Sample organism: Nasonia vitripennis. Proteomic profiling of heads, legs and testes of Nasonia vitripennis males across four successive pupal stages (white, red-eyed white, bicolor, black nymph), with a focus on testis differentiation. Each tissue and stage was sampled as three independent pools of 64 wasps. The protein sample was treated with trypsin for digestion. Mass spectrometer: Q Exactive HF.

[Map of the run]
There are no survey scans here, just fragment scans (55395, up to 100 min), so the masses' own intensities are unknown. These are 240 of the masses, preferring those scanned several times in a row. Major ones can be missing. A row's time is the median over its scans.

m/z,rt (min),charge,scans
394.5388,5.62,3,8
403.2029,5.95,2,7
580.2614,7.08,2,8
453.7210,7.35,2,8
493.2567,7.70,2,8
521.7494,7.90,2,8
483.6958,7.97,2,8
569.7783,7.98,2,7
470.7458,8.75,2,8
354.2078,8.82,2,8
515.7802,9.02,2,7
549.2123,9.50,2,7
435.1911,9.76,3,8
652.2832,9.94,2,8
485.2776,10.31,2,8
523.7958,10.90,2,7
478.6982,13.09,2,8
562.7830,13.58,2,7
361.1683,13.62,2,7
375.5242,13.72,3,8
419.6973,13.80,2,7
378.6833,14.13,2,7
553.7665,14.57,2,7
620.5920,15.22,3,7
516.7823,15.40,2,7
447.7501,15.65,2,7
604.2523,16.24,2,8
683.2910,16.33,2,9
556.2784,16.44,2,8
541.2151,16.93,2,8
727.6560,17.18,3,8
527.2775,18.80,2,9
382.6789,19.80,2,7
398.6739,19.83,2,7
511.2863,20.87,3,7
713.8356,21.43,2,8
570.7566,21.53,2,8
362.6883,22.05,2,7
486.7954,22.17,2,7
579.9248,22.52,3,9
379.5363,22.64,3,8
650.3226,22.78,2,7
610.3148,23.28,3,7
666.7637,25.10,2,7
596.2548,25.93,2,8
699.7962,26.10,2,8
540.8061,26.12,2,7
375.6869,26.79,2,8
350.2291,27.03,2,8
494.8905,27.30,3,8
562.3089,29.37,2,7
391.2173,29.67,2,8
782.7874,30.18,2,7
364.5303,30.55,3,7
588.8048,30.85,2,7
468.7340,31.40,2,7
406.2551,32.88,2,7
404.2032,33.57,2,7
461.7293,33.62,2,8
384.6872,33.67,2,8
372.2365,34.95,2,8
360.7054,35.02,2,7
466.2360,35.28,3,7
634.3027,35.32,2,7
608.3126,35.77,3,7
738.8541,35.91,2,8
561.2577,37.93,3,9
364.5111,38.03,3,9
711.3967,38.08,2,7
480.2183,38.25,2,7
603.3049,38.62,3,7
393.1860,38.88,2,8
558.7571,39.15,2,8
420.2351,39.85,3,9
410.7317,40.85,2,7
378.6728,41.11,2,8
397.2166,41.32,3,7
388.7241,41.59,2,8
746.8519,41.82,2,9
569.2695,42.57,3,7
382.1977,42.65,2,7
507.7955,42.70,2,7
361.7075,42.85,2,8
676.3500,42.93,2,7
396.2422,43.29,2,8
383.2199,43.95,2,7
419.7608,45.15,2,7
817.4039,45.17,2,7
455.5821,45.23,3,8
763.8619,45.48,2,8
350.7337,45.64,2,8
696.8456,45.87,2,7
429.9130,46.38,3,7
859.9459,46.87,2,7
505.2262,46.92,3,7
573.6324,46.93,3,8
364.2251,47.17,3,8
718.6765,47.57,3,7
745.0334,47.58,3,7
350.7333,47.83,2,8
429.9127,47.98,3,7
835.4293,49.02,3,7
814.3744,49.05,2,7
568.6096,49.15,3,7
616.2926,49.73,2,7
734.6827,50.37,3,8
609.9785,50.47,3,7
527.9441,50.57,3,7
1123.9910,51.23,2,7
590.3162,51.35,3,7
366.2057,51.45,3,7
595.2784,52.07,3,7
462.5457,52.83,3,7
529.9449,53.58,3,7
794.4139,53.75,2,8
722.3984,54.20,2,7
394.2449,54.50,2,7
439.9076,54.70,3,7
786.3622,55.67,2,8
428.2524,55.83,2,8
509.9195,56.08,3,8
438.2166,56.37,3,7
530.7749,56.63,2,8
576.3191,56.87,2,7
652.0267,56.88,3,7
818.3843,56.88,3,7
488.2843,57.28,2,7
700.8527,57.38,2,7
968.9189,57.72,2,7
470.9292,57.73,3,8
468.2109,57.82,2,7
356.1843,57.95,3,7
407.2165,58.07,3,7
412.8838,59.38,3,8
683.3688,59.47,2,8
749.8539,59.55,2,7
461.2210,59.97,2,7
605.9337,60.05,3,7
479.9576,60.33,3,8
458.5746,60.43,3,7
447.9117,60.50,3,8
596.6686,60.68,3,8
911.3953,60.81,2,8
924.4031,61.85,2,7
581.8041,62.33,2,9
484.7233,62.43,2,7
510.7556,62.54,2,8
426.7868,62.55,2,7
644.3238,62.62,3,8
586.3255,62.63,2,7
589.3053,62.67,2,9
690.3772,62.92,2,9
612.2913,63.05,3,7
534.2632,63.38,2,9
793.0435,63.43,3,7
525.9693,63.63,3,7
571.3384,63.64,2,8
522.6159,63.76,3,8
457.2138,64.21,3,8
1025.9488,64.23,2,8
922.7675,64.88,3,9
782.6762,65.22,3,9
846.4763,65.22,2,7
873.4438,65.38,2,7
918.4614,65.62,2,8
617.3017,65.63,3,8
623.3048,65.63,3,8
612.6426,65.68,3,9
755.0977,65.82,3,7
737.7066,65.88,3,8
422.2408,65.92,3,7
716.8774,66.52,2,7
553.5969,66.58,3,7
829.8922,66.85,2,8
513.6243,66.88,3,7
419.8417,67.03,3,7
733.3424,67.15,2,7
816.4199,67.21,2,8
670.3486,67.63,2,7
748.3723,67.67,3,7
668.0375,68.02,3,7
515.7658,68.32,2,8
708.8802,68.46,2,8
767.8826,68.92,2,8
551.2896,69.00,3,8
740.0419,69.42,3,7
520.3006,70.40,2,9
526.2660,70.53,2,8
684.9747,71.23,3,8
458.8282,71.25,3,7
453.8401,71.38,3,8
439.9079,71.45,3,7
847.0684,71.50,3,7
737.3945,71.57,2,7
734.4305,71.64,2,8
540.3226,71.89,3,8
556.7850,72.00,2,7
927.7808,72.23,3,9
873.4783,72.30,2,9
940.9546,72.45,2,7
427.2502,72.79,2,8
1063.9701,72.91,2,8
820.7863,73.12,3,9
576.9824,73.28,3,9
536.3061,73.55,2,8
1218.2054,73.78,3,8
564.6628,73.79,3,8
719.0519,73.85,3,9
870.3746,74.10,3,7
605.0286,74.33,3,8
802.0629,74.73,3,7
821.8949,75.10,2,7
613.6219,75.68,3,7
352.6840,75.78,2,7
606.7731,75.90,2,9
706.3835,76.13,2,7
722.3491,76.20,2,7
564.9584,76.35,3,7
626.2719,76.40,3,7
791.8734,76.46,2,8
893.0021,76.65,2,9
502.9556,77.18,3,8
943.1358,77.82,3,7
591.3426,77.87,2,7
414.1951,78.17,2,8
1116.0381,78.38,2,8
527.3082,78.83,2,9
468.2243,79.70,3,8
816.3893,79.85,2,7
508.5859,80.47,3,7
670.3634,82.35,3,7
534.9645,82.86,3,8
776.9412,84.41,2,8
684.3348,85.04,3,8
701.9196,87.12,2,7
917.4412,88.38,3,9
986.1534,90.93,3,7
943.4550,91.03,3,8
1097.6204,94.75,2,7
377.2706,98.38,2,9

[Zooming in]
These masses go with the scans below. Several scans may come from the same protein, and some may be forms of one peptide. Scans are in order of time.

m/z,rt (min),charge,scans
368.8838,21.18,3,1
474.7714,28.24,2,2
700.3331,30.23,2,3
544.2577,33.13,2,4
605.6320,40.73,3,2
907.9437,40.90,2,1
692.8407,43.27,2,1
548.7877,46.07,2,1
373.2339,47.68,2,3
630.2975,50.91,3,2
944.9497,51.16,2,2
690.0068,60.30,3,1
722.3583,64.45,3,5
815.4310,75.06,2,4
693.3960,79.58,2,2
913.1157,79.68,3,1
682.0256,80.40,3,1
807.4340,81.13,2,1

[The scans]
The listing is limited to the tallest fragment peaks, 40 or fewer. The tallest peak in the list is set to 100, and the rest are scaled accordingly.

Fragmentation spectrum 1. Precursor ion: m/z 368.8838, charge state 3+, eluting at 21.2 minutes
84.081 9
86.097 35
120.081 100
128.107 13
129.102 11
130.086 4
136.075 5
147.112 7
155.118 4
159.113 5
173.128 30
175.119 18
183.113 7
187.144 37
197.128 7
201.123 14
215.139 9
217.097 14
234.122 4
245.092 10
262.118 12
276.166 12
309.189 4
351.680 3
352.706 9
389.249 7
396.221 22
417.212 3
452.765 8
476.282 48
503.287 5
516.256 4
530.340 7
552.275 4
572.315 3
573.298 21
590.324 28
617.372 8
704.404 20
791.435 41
Ions assigned: y1 +R at 175.119, y4 +NLK at 530.340, y5 +S at 617.372, y5++ at 309.189, y6 +S at 704.404, y6++ at 352.706, y7 +S at 791.435, y7++ at 396.221, y8++ +L at 452.765, y9++ +T at 503.287, b2 +VT at 201.123, b2-H2O at 183.113, a2 at 173.128, immonium K-NH3 at 84.081, immonium L/I at 86.097
Best candidate: VTLSSSNLKR
Reliability: near certain, 99%

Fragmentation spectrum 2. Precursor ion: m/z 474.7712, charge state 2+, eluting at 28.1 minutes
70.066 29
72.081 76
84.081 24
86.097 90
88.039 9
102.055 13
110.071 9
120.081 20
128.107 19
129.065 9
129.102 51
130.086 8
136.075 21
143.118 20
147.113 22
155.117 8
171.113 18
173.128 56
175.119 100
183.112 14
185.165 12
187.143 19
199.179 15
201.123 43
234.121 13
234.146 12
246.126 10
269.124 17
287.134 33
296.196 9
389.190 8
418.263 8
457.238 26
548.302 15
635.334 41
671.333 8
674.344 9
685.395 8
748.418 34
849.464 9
Compared with scan 1, the neutral mass is about 156.10 Da lighter. The peaks in common include scan 1's b2. Shifted by that mass: scan 1's y6 to 548.302 (y5 here), y7 to 635.334 (y6 here).
Ions assigned: y1 +K at 147.113, y5 at 548.302, y6 +S at 635.334, y7 +L at 748.418, y8 +T at 849.464, b2 +VT at 201.123, y1-H2O at 129.102, y1-NH3 at 130.086, b2-H2O at 183.112, b3-H2O at 296.196, b7-H2O at 671.333, a2 at 173.128, immonium V at 72.081, immonium K-NH3 at 84.081, immonium L/I at 86.097
Best candidate: VTLSSSNLK
Reliability: near certain, 99%

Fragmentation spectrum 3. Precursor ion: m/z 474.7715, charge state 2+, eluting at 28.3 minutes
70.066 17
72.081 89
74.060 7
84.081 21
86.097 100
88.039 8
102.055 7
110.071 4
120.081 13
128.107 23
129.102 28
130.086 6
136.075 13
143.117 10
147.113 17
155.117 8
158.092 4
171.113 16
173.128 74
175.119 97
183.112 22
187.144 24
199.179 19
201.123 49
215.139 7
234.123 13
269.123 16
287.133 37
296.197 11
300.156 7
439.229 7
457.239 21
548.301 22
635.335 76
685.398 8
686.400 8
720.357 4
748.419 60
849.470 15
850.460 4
Same precursor as scan 2 and at about the same time. Shared peaks include that scan's b2, y1, y5, y6, y7 and y8.
Ions assigned: y1 +K at 147.113, y5 at 548.301, y6 +S at 635.335, y7 +L at 748.419, y8 +T at 849.470, b2 +VT at 201.123, y1-H2O at 129.102, y1-NH3 at 130.086, b2-H2O at 183.112, b3-H2O at 296.197, a2 at 173.128, TL-CO internal at 187.144, TL internal at 215.139, immonium V at 72.081, immonium T at 74.060, immonium K-NH3 at 84.081, immonium L/I at 86.097
Best candidate: VTLSSSNLK
Reliability: near certain, 99%

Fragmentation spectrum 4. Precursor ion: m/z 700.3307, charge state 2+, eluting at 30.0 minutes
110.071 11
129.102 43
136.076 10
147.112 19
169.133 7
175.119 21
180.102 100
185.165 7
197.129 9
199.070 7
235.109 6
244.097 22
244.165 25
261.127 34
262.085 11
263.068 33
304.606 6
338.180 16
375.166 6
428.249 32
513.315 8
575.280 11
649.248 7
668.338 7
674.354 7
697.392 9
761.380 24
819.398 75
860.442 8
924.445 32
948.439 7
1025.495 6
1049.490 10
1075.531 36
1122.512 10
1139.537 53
Ions assigned: y1 +K at 147.112, y2 +P at 244.165, y4 +PS at 428.249, y5 +M(+15.99) at 575.280, y6 +V at 674.354, y7 +S at 761.380, y8 +Y at 924.445, y9 +T at 1025.495, y10 +N at 1139.537, b2 +IM(+15.99) at 261.127, b3 +N at 375.166, y1-H2O at 129.102, y10-NH3 at 1122.512, b2-CH4SO at 197.129, immonium Y at 136.076
Best candidate: IM(+15.99)NTYSVM(+15.99)PSPK
Reliability: near certain, 99%

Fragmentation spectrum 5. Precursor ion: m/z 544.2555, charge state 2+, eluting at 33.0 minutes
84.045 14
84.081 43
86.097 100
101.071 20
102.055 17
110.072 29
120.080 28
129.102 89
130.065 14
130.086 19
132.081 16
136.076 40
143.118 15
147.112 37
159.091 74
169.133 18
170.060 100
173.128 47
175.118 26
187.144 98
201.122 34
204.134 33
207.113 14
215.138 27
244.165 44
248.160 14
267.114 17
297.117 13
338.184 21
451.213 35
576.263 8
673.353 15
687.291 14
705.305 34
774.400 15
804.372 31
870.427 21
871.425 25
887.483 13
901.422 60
Ions assigned: y1 +K at 147.112, y2 +G at 204.134, y5 +EQD at 576.263, y6 +E at 705.305, y7 +V at 804.372, y8 +P at 901.422, y8++ at 451.213, y1-H2O at 129.102, y1-NH3 at 130.086, y6-H2O at 687.291, immonium E-H2O at 84.045, immonium K-NH3 at 84.081, immonium Q at 101.071, immonium E at 102.055, immonium W at 159.091
Best candidate: WPVEEQDGK
Reliability: near certain, 99%

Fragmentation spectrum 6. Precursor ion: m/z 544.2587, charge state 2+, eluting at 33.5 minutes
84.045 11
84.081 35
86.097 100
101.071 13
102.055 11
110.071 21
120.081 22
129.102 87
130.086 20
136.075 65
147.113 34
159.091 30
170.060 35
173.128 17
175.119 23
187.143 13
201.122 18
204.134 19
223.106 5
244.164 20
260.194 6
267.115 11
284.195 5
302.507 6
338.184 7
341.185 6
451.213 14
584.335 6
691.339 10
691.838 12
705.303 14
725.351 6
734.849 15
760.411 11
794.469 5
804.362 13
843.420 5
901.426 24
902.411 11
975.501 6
Same precursor as scan 5. Recurring here: that scan's y1, y2, y6, y8 and y8++.
Ions assigned: y1 +K at 147.113, y2 +G at 204.134, y6 at 705.303, y8 +PV at 901.426, y8++ at 451.213, y1-H2O at 129.102, y1-NH3 at 130.086, immonium E-H2O at 84.045, immonium K-NH3 at 84.081, immonium Q at 101.071, immonium E at 102.055, immonium W at 159.091
Best candidate: WPVEEQDGK
Reliability: near certain, 99%

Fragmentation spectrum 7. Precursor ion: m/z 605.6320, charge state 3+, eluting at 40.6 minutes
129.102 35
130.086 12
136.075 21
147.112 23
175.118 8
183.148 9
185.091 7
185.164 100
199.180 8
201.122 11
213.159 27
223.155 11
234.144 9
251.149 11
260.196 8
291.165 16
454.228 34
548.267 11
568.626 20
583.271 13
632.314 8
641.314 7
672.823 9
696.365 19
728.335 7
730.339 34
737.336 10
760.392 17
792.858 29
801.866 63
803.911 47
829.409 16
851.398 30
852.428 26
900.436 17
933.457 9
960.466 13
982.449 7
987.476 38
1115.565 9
Ions assigned: y1 +K at 147.112, y2 +S at 234.144, y3 +G at 291.165, y4 +Y at 454.228, y5 +E at 583.271, y6 +F at 730.339, y7 +V at 829.409, y8 +A at 900.436, y9 +S at 987.476, y10 +K at 1115.565, y12++ +ND at 672.823, y14++ +EE at 801.866, y15++ +V at 851.398, b2 +LV at 213.159, y1-H2O at 129.102, y1-NH3 at 130.086, y13-H2O++ at 728.335, y14-H2O++ at 792.858, a2 at 185.164, immonium Y at 136.075
Best candidate: LVEENDKSAVFEYGSK
Reliability: near certain, 99%

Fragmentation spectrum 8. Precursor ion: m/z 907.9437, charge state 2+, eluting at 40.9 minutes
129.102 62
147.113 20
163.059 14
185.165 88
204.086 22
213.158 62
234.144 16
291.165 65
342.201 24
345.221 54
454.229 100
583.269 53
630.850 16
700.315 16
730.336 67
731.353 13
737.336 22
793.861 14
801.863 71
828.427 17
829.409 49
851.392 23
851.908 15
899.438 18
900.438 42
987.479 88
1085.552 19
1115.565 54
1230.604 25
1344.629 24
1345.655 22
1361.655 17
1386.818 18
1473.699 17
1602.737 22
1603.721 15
The same neutral mass as scan 7, at another charge and at about the same time. The peaks in common include scan 7's y5, y6, y7, y8, y9, y10, y14++ and y15++.
Ions assigned: y1 +K at 147.113, y2 +S at 234.144, y3 +G at 291.165, y4 +Y at 454.229, y5 +E at 583.269, y6 +F at 730.336, y7 +V at 829.409, y8 +A at 900.438, y9 +S at 987.479, y10 +K at 1115.565, y11 +D at 1230.604, y12 +N at 1344.629, y13 +E at 1473.699, y13++ at 737.336, y14 +E at 1602.737, y14++ at 801.863, y15++ +V at 851.392, b2 +LV at 213.158, b3 +E at 342.201, b6 +END at 700.315, b10 at 1085.552, b12 +FE at 1361.655, y1-H2O at 129.102, a2 at 185.165, prec-NH3++ at 899.438
Best candidate: LVEENDKSAVFEYGSK
Reliability: near certain, 99%

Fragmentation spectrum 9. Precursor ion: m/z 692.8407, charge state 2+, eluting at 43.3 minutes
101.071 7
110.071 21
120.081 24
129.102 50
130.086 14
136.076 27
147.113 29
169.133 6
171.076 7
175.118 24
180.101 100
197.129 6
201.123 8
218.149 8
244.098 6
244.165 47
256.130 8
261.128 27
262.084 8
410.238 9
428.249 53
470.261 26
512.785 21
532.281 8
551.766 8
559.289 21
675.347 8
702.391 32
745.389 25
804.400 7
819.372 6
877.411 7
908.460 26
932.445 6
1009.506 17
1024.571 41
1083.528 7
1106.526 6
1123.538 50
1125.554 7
Ions assigned: y1 +K at 147.113, y2 +P at 244.165, y4 +PS at 428.249, y5 +M at 559.289, y7 +SV at 745.389, y8 +Y at 908.460, y9 +T at 1009.506, y10 +N at 1123.538, b2 +IM(+15.99) at 261.128, y1-H2O at 129.102, y1-NH3 at 130.086, y4-H2O at 410.238, y10-NH3 at 1106.526, b2-CH4SO at 197.129, M(+15.99)N internal at 262.084, immonium Y at 136.076
Best candidate: IM(+15.99)NTYSVMPSPK as its M+1 isotope
Reliability: near certain, 99%

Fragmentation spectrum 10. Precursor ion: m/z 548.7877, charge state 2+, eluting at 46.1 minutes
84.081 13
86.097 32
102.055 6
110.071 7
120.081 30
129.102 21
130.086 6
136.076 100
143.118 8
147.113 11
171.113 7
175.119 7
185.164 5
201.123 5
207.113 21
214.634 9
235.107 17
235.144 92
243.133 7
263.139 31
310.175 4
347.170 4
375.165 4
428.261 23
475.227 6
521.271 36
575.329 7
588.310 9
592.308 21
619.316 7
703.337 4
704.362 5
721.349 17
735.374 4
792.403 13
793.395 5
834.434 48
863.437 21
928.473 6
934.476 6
Ions assigned: y1 +K at 147.113, y2 +Y at 310.175, y5 +PGG at 521.271, y6 +A at 592.308, y7 +E at 721.349, y8 +L at 834.434, b2 +YV at 263.139, y1-H2O at 129.102, y1-NH3 at 130.086, y7-H2O at 703.337, a2 at 235.144, LE internal at 243.133, PGGY internal at 375.165, immonium K-NH3 at 84.081, immonium L/I at 86.097, immonium E at 102.055, immonium Y at 136.076
Best candidate: YVLEAPGGYK
Reliability: near certain, 99%
Probable co-eluting peptide: YAAGFLNEGR, charge 2, m/z 549.27; its peaks: y1 at 175.119, b2 at 235.107, y4 at 475.227, y5 at 588.310, y6 at 735.374, y7 at 792.403, y8 at 863.437, y9 at 934.476

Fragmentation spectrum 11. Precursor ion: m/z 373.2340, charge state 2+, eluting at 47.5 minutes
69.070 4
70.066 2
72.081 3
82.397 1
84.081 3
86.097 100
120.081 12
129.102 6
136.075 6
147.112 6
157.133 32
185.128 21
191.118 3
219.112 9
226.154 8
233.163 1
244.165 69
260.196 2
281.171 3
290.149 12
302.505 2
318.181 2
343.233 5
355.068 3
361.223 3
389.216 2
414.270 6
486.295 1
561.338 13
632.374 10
Ions assigned: y1 +K at 147.112, y2 +P at 244.165, y3 +V at 343.233, y4 +A at 414.270, y5 +F at 561.338, y5++ at 281.171, y6 +A at 632.374, b2 +IA at 185.128, y1-H2O at 129.102, y2-H2O at 226.154, a2 at 157.133, AF-CO internal at 191.118, AF internal at 219.112, AFA internal at 290.149, FAV internal at 318.181, AFAV internal at 389.216, immonium P at 70.066, immonium V at 72.081, immonium K-NH3 at 84.081, immonium L/I at 86.097, immonium F at 120.081
Best candidate: IAFAVPK
Reliability: near certain, 99%

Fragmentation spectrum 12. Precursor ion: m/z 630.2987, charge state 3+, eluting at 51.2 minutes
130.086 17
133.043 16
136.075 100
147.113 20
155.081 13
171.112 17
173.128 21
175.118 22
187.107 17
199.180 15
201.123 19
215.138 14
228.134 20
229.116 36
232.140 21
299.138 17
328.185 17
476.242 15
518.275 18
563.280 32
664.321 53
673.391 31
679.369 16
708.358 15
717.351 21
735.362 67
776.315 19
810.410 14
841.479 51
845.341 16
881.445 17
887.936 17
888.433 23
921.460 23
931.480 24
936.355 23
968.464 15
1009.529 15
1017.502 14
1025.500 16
Ions assigned: y1 +K at 147.113, y5 at 476.242, y6 +S at 563.280, y7 +T at 664.321, y8 +A at 735.362, y10 +SV at 921.460, b2 +ID at 229.116, b3 +V at 328.185, y1-NH3 at 130.086, y2-NH3 at 187.107, y8-H2O at 717.351, a2 at 201.123, VA internal at 171.112, immonium Y at 136.075
Best candidate: IDVYYNEASVATSTNGGK
Reliability: very likely, 90%

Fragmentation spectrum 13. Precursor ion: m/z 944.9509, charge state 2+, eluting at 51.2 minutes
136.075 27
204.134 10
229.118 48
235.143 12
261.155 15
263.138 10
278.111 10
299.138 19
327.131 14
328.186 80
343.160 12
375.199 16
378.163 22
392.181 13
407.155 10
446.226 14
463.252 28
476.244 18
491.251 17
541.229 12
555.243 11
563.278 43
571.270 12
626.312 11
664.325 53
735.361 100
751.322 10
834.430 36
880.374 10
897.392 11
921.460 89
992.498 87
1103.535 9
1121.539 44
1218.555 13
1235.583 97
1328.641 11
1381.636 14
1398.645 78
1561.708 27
Same neutral mass as scan 12, at another charge and at about the same time. Shared peaks include scan 12's b2, b3, y5, y6, y7, y8 and y10.
Ions assigned: y2 +GK at 204.134, y3 +G at 261.155, y4 +N at 375.199, y5 +T at 476.244, y6 +S at 563.278, y7 +T at 664.325, y8 +A at 735.361, y9 +V at 834.430, y10 +S at 921.460, y11 +A at 992.498, y12 +E at 1121.539, y13 +N at 1235.583, y14 +Y at 1398.645, y15 +Y at 1561.708, b2 +ID at 229.118, b3 +V at 328.186, b4 +Y at 491.251, b7 +YNE at 897.392, y12-H2O at 1103.535, y13-NH3 at 1218.555, b6-NH3 at 751.322, b7-NH3 at 880.374, a4 at 463.252, VY-CO internal at 235.143, VY internal at 263.138, YN internal at 278.111, YY-CO internal at 299.138, YY internal at 327.131, DVY internal at 378.163, YNE internal at 407.155, DVYY internal at 541.229, immonium Y at 136.075
Best candidate: IDVYYNEASVATSTNGGK
Reliability: near certain, 99%

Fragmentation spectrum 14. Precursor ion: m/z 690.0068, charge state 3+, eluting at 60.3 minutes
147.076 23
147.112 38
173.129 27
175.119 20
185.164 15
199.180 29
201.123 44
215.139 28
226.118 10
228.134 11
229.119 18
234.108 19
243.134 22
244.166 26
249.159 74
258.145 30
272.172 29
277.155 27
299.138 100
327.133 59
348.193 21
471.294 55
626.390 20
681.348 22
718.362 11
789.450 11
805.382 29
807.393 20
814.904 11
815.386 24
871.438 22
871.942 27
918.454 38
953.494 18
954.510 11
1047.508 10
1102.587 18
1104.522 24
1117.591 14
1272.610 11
Ions assigned: y1 +K at 147.112, y4 +PVQ at 471.294, y9 at 1047.508, y11 +PQ at 1272.610, y14++ +INE at 814.904, y15++ +I at 871.438, b2 +YY at 327.133, y2-NH3 at 258.145, a2 at 299.138, y15++ iso1 at 871.942
Best candidate: YYIINEPQPVDQDPVQK and a sodium ion in place of a proton (+21.982 Da), position not fixed by the fragments
Reliability: toss-up, 40%

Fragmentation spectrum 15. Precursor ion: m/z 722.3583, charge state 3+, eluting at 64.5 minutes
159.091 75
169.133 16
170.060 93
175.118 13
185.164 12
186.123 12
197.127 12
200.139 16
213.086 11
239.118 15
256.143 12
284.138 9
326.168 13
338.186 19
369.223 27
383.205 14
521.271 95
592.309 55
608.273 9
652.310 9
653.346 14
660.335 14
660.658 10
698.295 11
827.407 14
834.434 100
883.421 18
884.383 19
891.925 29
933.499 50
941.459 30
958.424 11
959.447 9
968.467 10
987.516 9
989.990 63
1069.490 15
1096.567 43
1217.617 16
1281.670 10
Compared with scan 10, the neutral mass is about 1068.49 Da heavier. Shared peaks include that scan's y5, y6 and y8.
Ions assigned: y5 at 521.271, y6 +A at 592.309, y8 +LE at 834.434, y9 +V at 933.499, y10 +Y at 1096.567, y12 +GK at 1281.670, y15++ +EQD at 827.407, y16++ +E at 891.925, y17++ +V at 941.459, y18++ +P at 989.990, b2 +WP at 284.138, b3 +V at 383.205, b7 at 884.383, b9 +GK at 1069.490, y16-NH3++ at 883.421, b10-NH3++ at 608.273, a2 at 256.143, PV-CO internal at 169.133, GK internal at 186.123, PV internal at 197.127, PVE internal at 326.168, PVEEQD internal at 698.295, immonium W at 159.091
Best candidate: WPVEEQDGKYVLEAPGGYK
Reliability: near certain, 99%

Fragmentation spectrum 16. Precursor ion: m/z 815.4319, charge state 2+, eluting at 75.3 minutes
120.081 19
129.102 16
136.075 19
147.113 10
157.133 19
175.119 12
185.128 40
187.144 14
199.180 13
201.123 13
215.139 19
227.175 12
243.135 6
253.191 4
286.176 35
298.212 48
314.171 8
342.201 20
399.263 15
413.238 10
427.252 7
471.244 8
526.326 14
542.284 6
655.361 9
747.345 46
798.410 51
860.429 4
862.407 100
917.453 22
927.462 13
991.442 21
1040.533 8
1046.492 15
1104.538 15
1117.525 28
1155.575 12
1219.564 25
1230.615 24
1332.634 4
Ions assigned: y1 +R at 175.119, y8 at 862.407, y9 +E at 991.442, y10 +L at 1104.538, y11 +D at 1219.564, y12 +L at 1332.634, b2 +AI at 185.128, b3 +L at 298.212, b5 +LD at 526.326, y7-H2O at 747.345, y8-CH4SO at 798.410, y10-CH4SO at 1040.533, a2 at 157.133, IL-CO internal at 199.180, LE-CO internal at 215.139, IL internal at 227.175, LE internal at 243.135, LLD internal at 342.201, LDLE internal at 471.244
Best candidate: AILLDLEPGTM(+15.99)DAVR
Reliability: near certain, 99%

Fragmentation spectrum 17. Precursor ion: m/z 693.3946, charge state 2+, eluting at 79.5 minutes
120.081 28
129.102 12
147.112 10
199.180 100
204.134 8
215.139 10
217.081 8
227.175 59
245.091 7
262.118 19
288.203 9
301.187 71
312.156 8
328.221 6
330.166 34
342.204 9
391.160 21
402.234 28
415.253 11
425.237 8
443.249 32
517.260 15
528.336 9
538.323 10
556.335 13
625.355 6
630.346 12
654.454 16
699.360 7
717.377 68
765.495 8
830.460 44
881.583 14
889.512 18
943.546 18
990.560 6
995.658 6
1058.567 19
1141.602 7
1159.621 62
Ions assigned: y1 +K at 147.112, y2 +G at 204.134, y3 +P at 301.187, y4 +T at 402.234, y5 +D at 517.260, y6 +L at 630.346, y7 +S at 717.377, y8 +I at 830.460, y9 +L at 943.546, y10 +D at 1058.567, y11 +T at 1159.621, b2 +IL at 227.175, b3 +T at 328.221, b4 +D at 443.249, b5 +L at 556.335, y1-H2O at 129.102, y7-H2O at 699.360, y11-H2O at 1141.602, b4-H2O at 425.237, b5-H2O at 538.323, a2 at 199.180, a4 at 415.253, a5 at 528.336, LT internal at 215.139, TD internal at 217.081, LTD-H2O internal at 312.156, LTD internal at 330.166, DLI internal at 342.204
Best candidate: ILTDLISLDTPGK
Reliability: very likely, 90%

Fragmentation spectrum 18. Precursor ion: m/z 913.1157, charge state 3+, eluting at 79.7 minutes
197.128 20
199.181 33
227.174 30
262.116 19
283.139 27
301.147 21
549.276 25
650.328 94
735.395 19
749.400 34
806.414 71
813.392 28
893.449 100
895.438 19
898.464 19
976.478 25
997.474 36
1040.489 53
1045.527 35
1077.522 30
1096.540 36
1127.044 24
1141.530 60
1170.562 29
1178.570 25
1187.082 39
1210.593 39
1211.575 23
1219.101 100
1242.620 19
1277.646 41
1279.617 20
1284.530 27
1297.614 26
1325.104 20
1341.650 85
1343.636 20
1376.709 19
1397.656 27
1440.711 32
Ions assigned: y4 at 549.276, y5 +T at 650.328, y6 +V at 749.400, y7 +G at 806.414, y8 +S at 893.449, y9 +M(+15.99) at 1040.489, y10 +T at 1141.530, y12 +SL at 1341.650, y13 +V at 1440.711, y19++ at 1045.527, y20++ +Y at 1127.044, y21++ +S at 1170.562, y22++ +P at 1219.101, b3 +VSN at 301.147, b12 at 1297.614, y12-CH4SO at 1277.646, y13-CH4SO at 1376.709, y22-NH3++ at 1210.593, b3-H2O at 283.139, b12-H2O at 1279.617
Best candidate: VSNPSYGDLNHLVSLTM(+15.99)SGVTTC(+57.02)LR
Reliability: near certain, 99%

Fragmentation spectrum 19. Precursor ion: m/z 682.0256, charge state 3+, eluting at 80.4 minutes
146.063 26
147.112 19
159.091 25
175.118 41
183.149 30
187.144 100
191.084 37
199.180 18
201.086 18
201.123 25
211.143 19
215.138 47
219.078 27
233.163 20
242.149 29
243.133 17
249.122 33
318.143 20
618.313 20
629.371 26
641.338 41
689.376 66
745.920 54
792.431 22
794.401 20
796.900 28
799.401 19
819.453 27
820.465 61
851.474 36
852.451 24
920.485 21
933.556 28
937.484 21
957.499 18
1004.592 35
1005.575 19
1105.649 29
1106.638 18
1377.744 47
Ions assigned: y1 +R at 175.118, y6 at 820.465, y7 +I at 933.556, y8 +A at 1004.592, y12 at 1377.744, y12++ at 689.376, y13++ +I at 745.920, y14++ +F at 819.453, b2 +MS at 219.078, a2 at 191.084
Best candidate: MSSTFIGNTTAIQELFKR
Reliability: near certain, 99%

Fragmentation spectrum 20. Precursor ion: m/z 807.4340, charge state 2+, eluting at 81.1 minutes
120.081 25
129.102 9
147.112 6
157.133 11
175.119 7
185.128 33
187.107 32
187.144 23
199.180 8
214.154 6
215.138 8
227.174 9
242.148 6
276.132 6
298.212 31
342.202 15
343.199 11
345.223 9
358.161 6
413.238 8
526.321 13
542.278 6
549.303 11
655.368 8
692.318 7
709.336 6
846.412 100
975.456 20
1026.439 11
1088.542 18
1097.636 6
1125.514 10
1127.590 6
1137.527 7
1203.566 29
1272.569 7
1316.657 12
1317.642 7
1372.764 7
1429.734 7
Compared with scan 16, the neutral mass is about 16.00 Da lighter. Shared peaks include that scan's b2, b3, b5 and y1. Moved by the same mass: scan 16's y8 to 846.412, y9 to 975.456, y10 to 1088.542, y11 to 1203.566, y12 to 1316.657.
Ions assigned: y1 +R at 175.119, y3 +AV at 345.223, y8 at 846.412, y9 +E at 975.456, y10 +L at 1088.542, y11 +D at 1203.566, y12 +L at 1316.657, y13 +L at 1429.734, b2 +AI at 185.128, b3 +L at 298.212, b5 +LD at 526.321, a2 at 157.133, IL-CO internal at 199.180, IL internal at 227.174, LLD internal at 342.202, DLE internal at 358.161
Best candidate: AILLDLEPGTMDAVR
Reliability: near certain, 99%

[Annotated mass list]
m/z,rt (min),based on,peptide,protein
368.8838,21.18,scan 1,VTLSSSNLKR,VOC domain-containing protein (A0A7M7GCU7)
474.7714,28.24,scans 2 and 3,VTLSSSNLK,VOC domain-containing protein (A0A7M7GCU7)
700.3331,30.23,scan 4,IM(+15.99)NTYSVM(+15.99)PSPK,Tubulin beta chain (A0A7M7GDN9)
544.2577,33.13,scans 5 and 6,WPVEEQDGK,VOC domain-containing protein (A0A7M7GCU7)
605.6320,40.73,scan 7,LVEENDKSAVFEYGSK,VOC domain-containing protein (A0A7M7GCU7)
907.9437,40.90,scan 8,LVEENDKSAVFEYGSK,VOC domain-containing protein (A0A7M7GCU7)
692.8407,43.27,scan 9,IM(+15.99)NTYSVMPSPK as its M+1 isotope,Tubulin beta chain (A0A7M7GDN9)
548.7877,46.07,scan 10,YVLEAPGGYK,VOC domain-containing protein (A0A7M7GCU7)
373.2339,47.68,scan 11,IAFAVPK,VOC domain-containing protein (A0A7M7GCU7)
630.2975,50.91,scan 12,IDVYYNEASVATSTNGGK,Tubulin beta chain (A0A7M7GDN9)
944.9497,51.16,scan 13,IDVYYNEASVATSTNGGK,Tubulin beta chain (A0A7M7GDN9)
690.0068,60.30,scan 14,YYIINEPQPVDQDPVQK + a sodium ion in place of a proton (+21.982 Da) (site open) (only a guess),"VOC domain-containing protein (A0A7M7GCU7), if the peptide is right"
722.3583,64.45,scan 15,WPVEEQDGKYVLEAPGGYK,VOC domain-containing protein (A0A7M7GCU7)
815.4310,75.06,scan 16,AILLDLEPGTM(+15.99)DAVR,Tubulin beta chain (A0A7M7GDN9)
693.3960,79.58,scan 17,ILTDLISLDTPGK,VOC domain-containing protein (A0A7M7GCU7)
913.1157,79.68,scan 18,VSNPSYGDLNHLVSLTM(+15.99)SGVTTC(+57.02)LR,Tubulin beta chain (A0A7M7GDN9)
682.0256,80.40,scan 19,MSSTFIGNTTAIQELFKR,Tubulin beta chain (A0A7M7GDN9)
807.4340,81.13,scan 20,AILLDLEPGTMDAVR,Tubulin beta chain (A0A7M7GDN9)

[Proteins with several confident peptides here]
- Scans 1, 2, 3, 5, 6, 7, 8, 10, 11, 15 and 17: 8 peptides of VOC domain-containing protein (100120111, A0A7M7GCU7). These scans cover residues 105-123, 141-150, 163-178, 200-206 and 223-235 of its 285 residues. Scan 14 may belong here too.
- Scans 4, 9, 12, 13, 16, 18, 19 and 20: 5 peptides of Tubulin beta chain (100119733, A0A7M7GDN9). These scans cover residues 47-64, 69-83, 169-180, 223-247 and 369-386 of its 455 residues.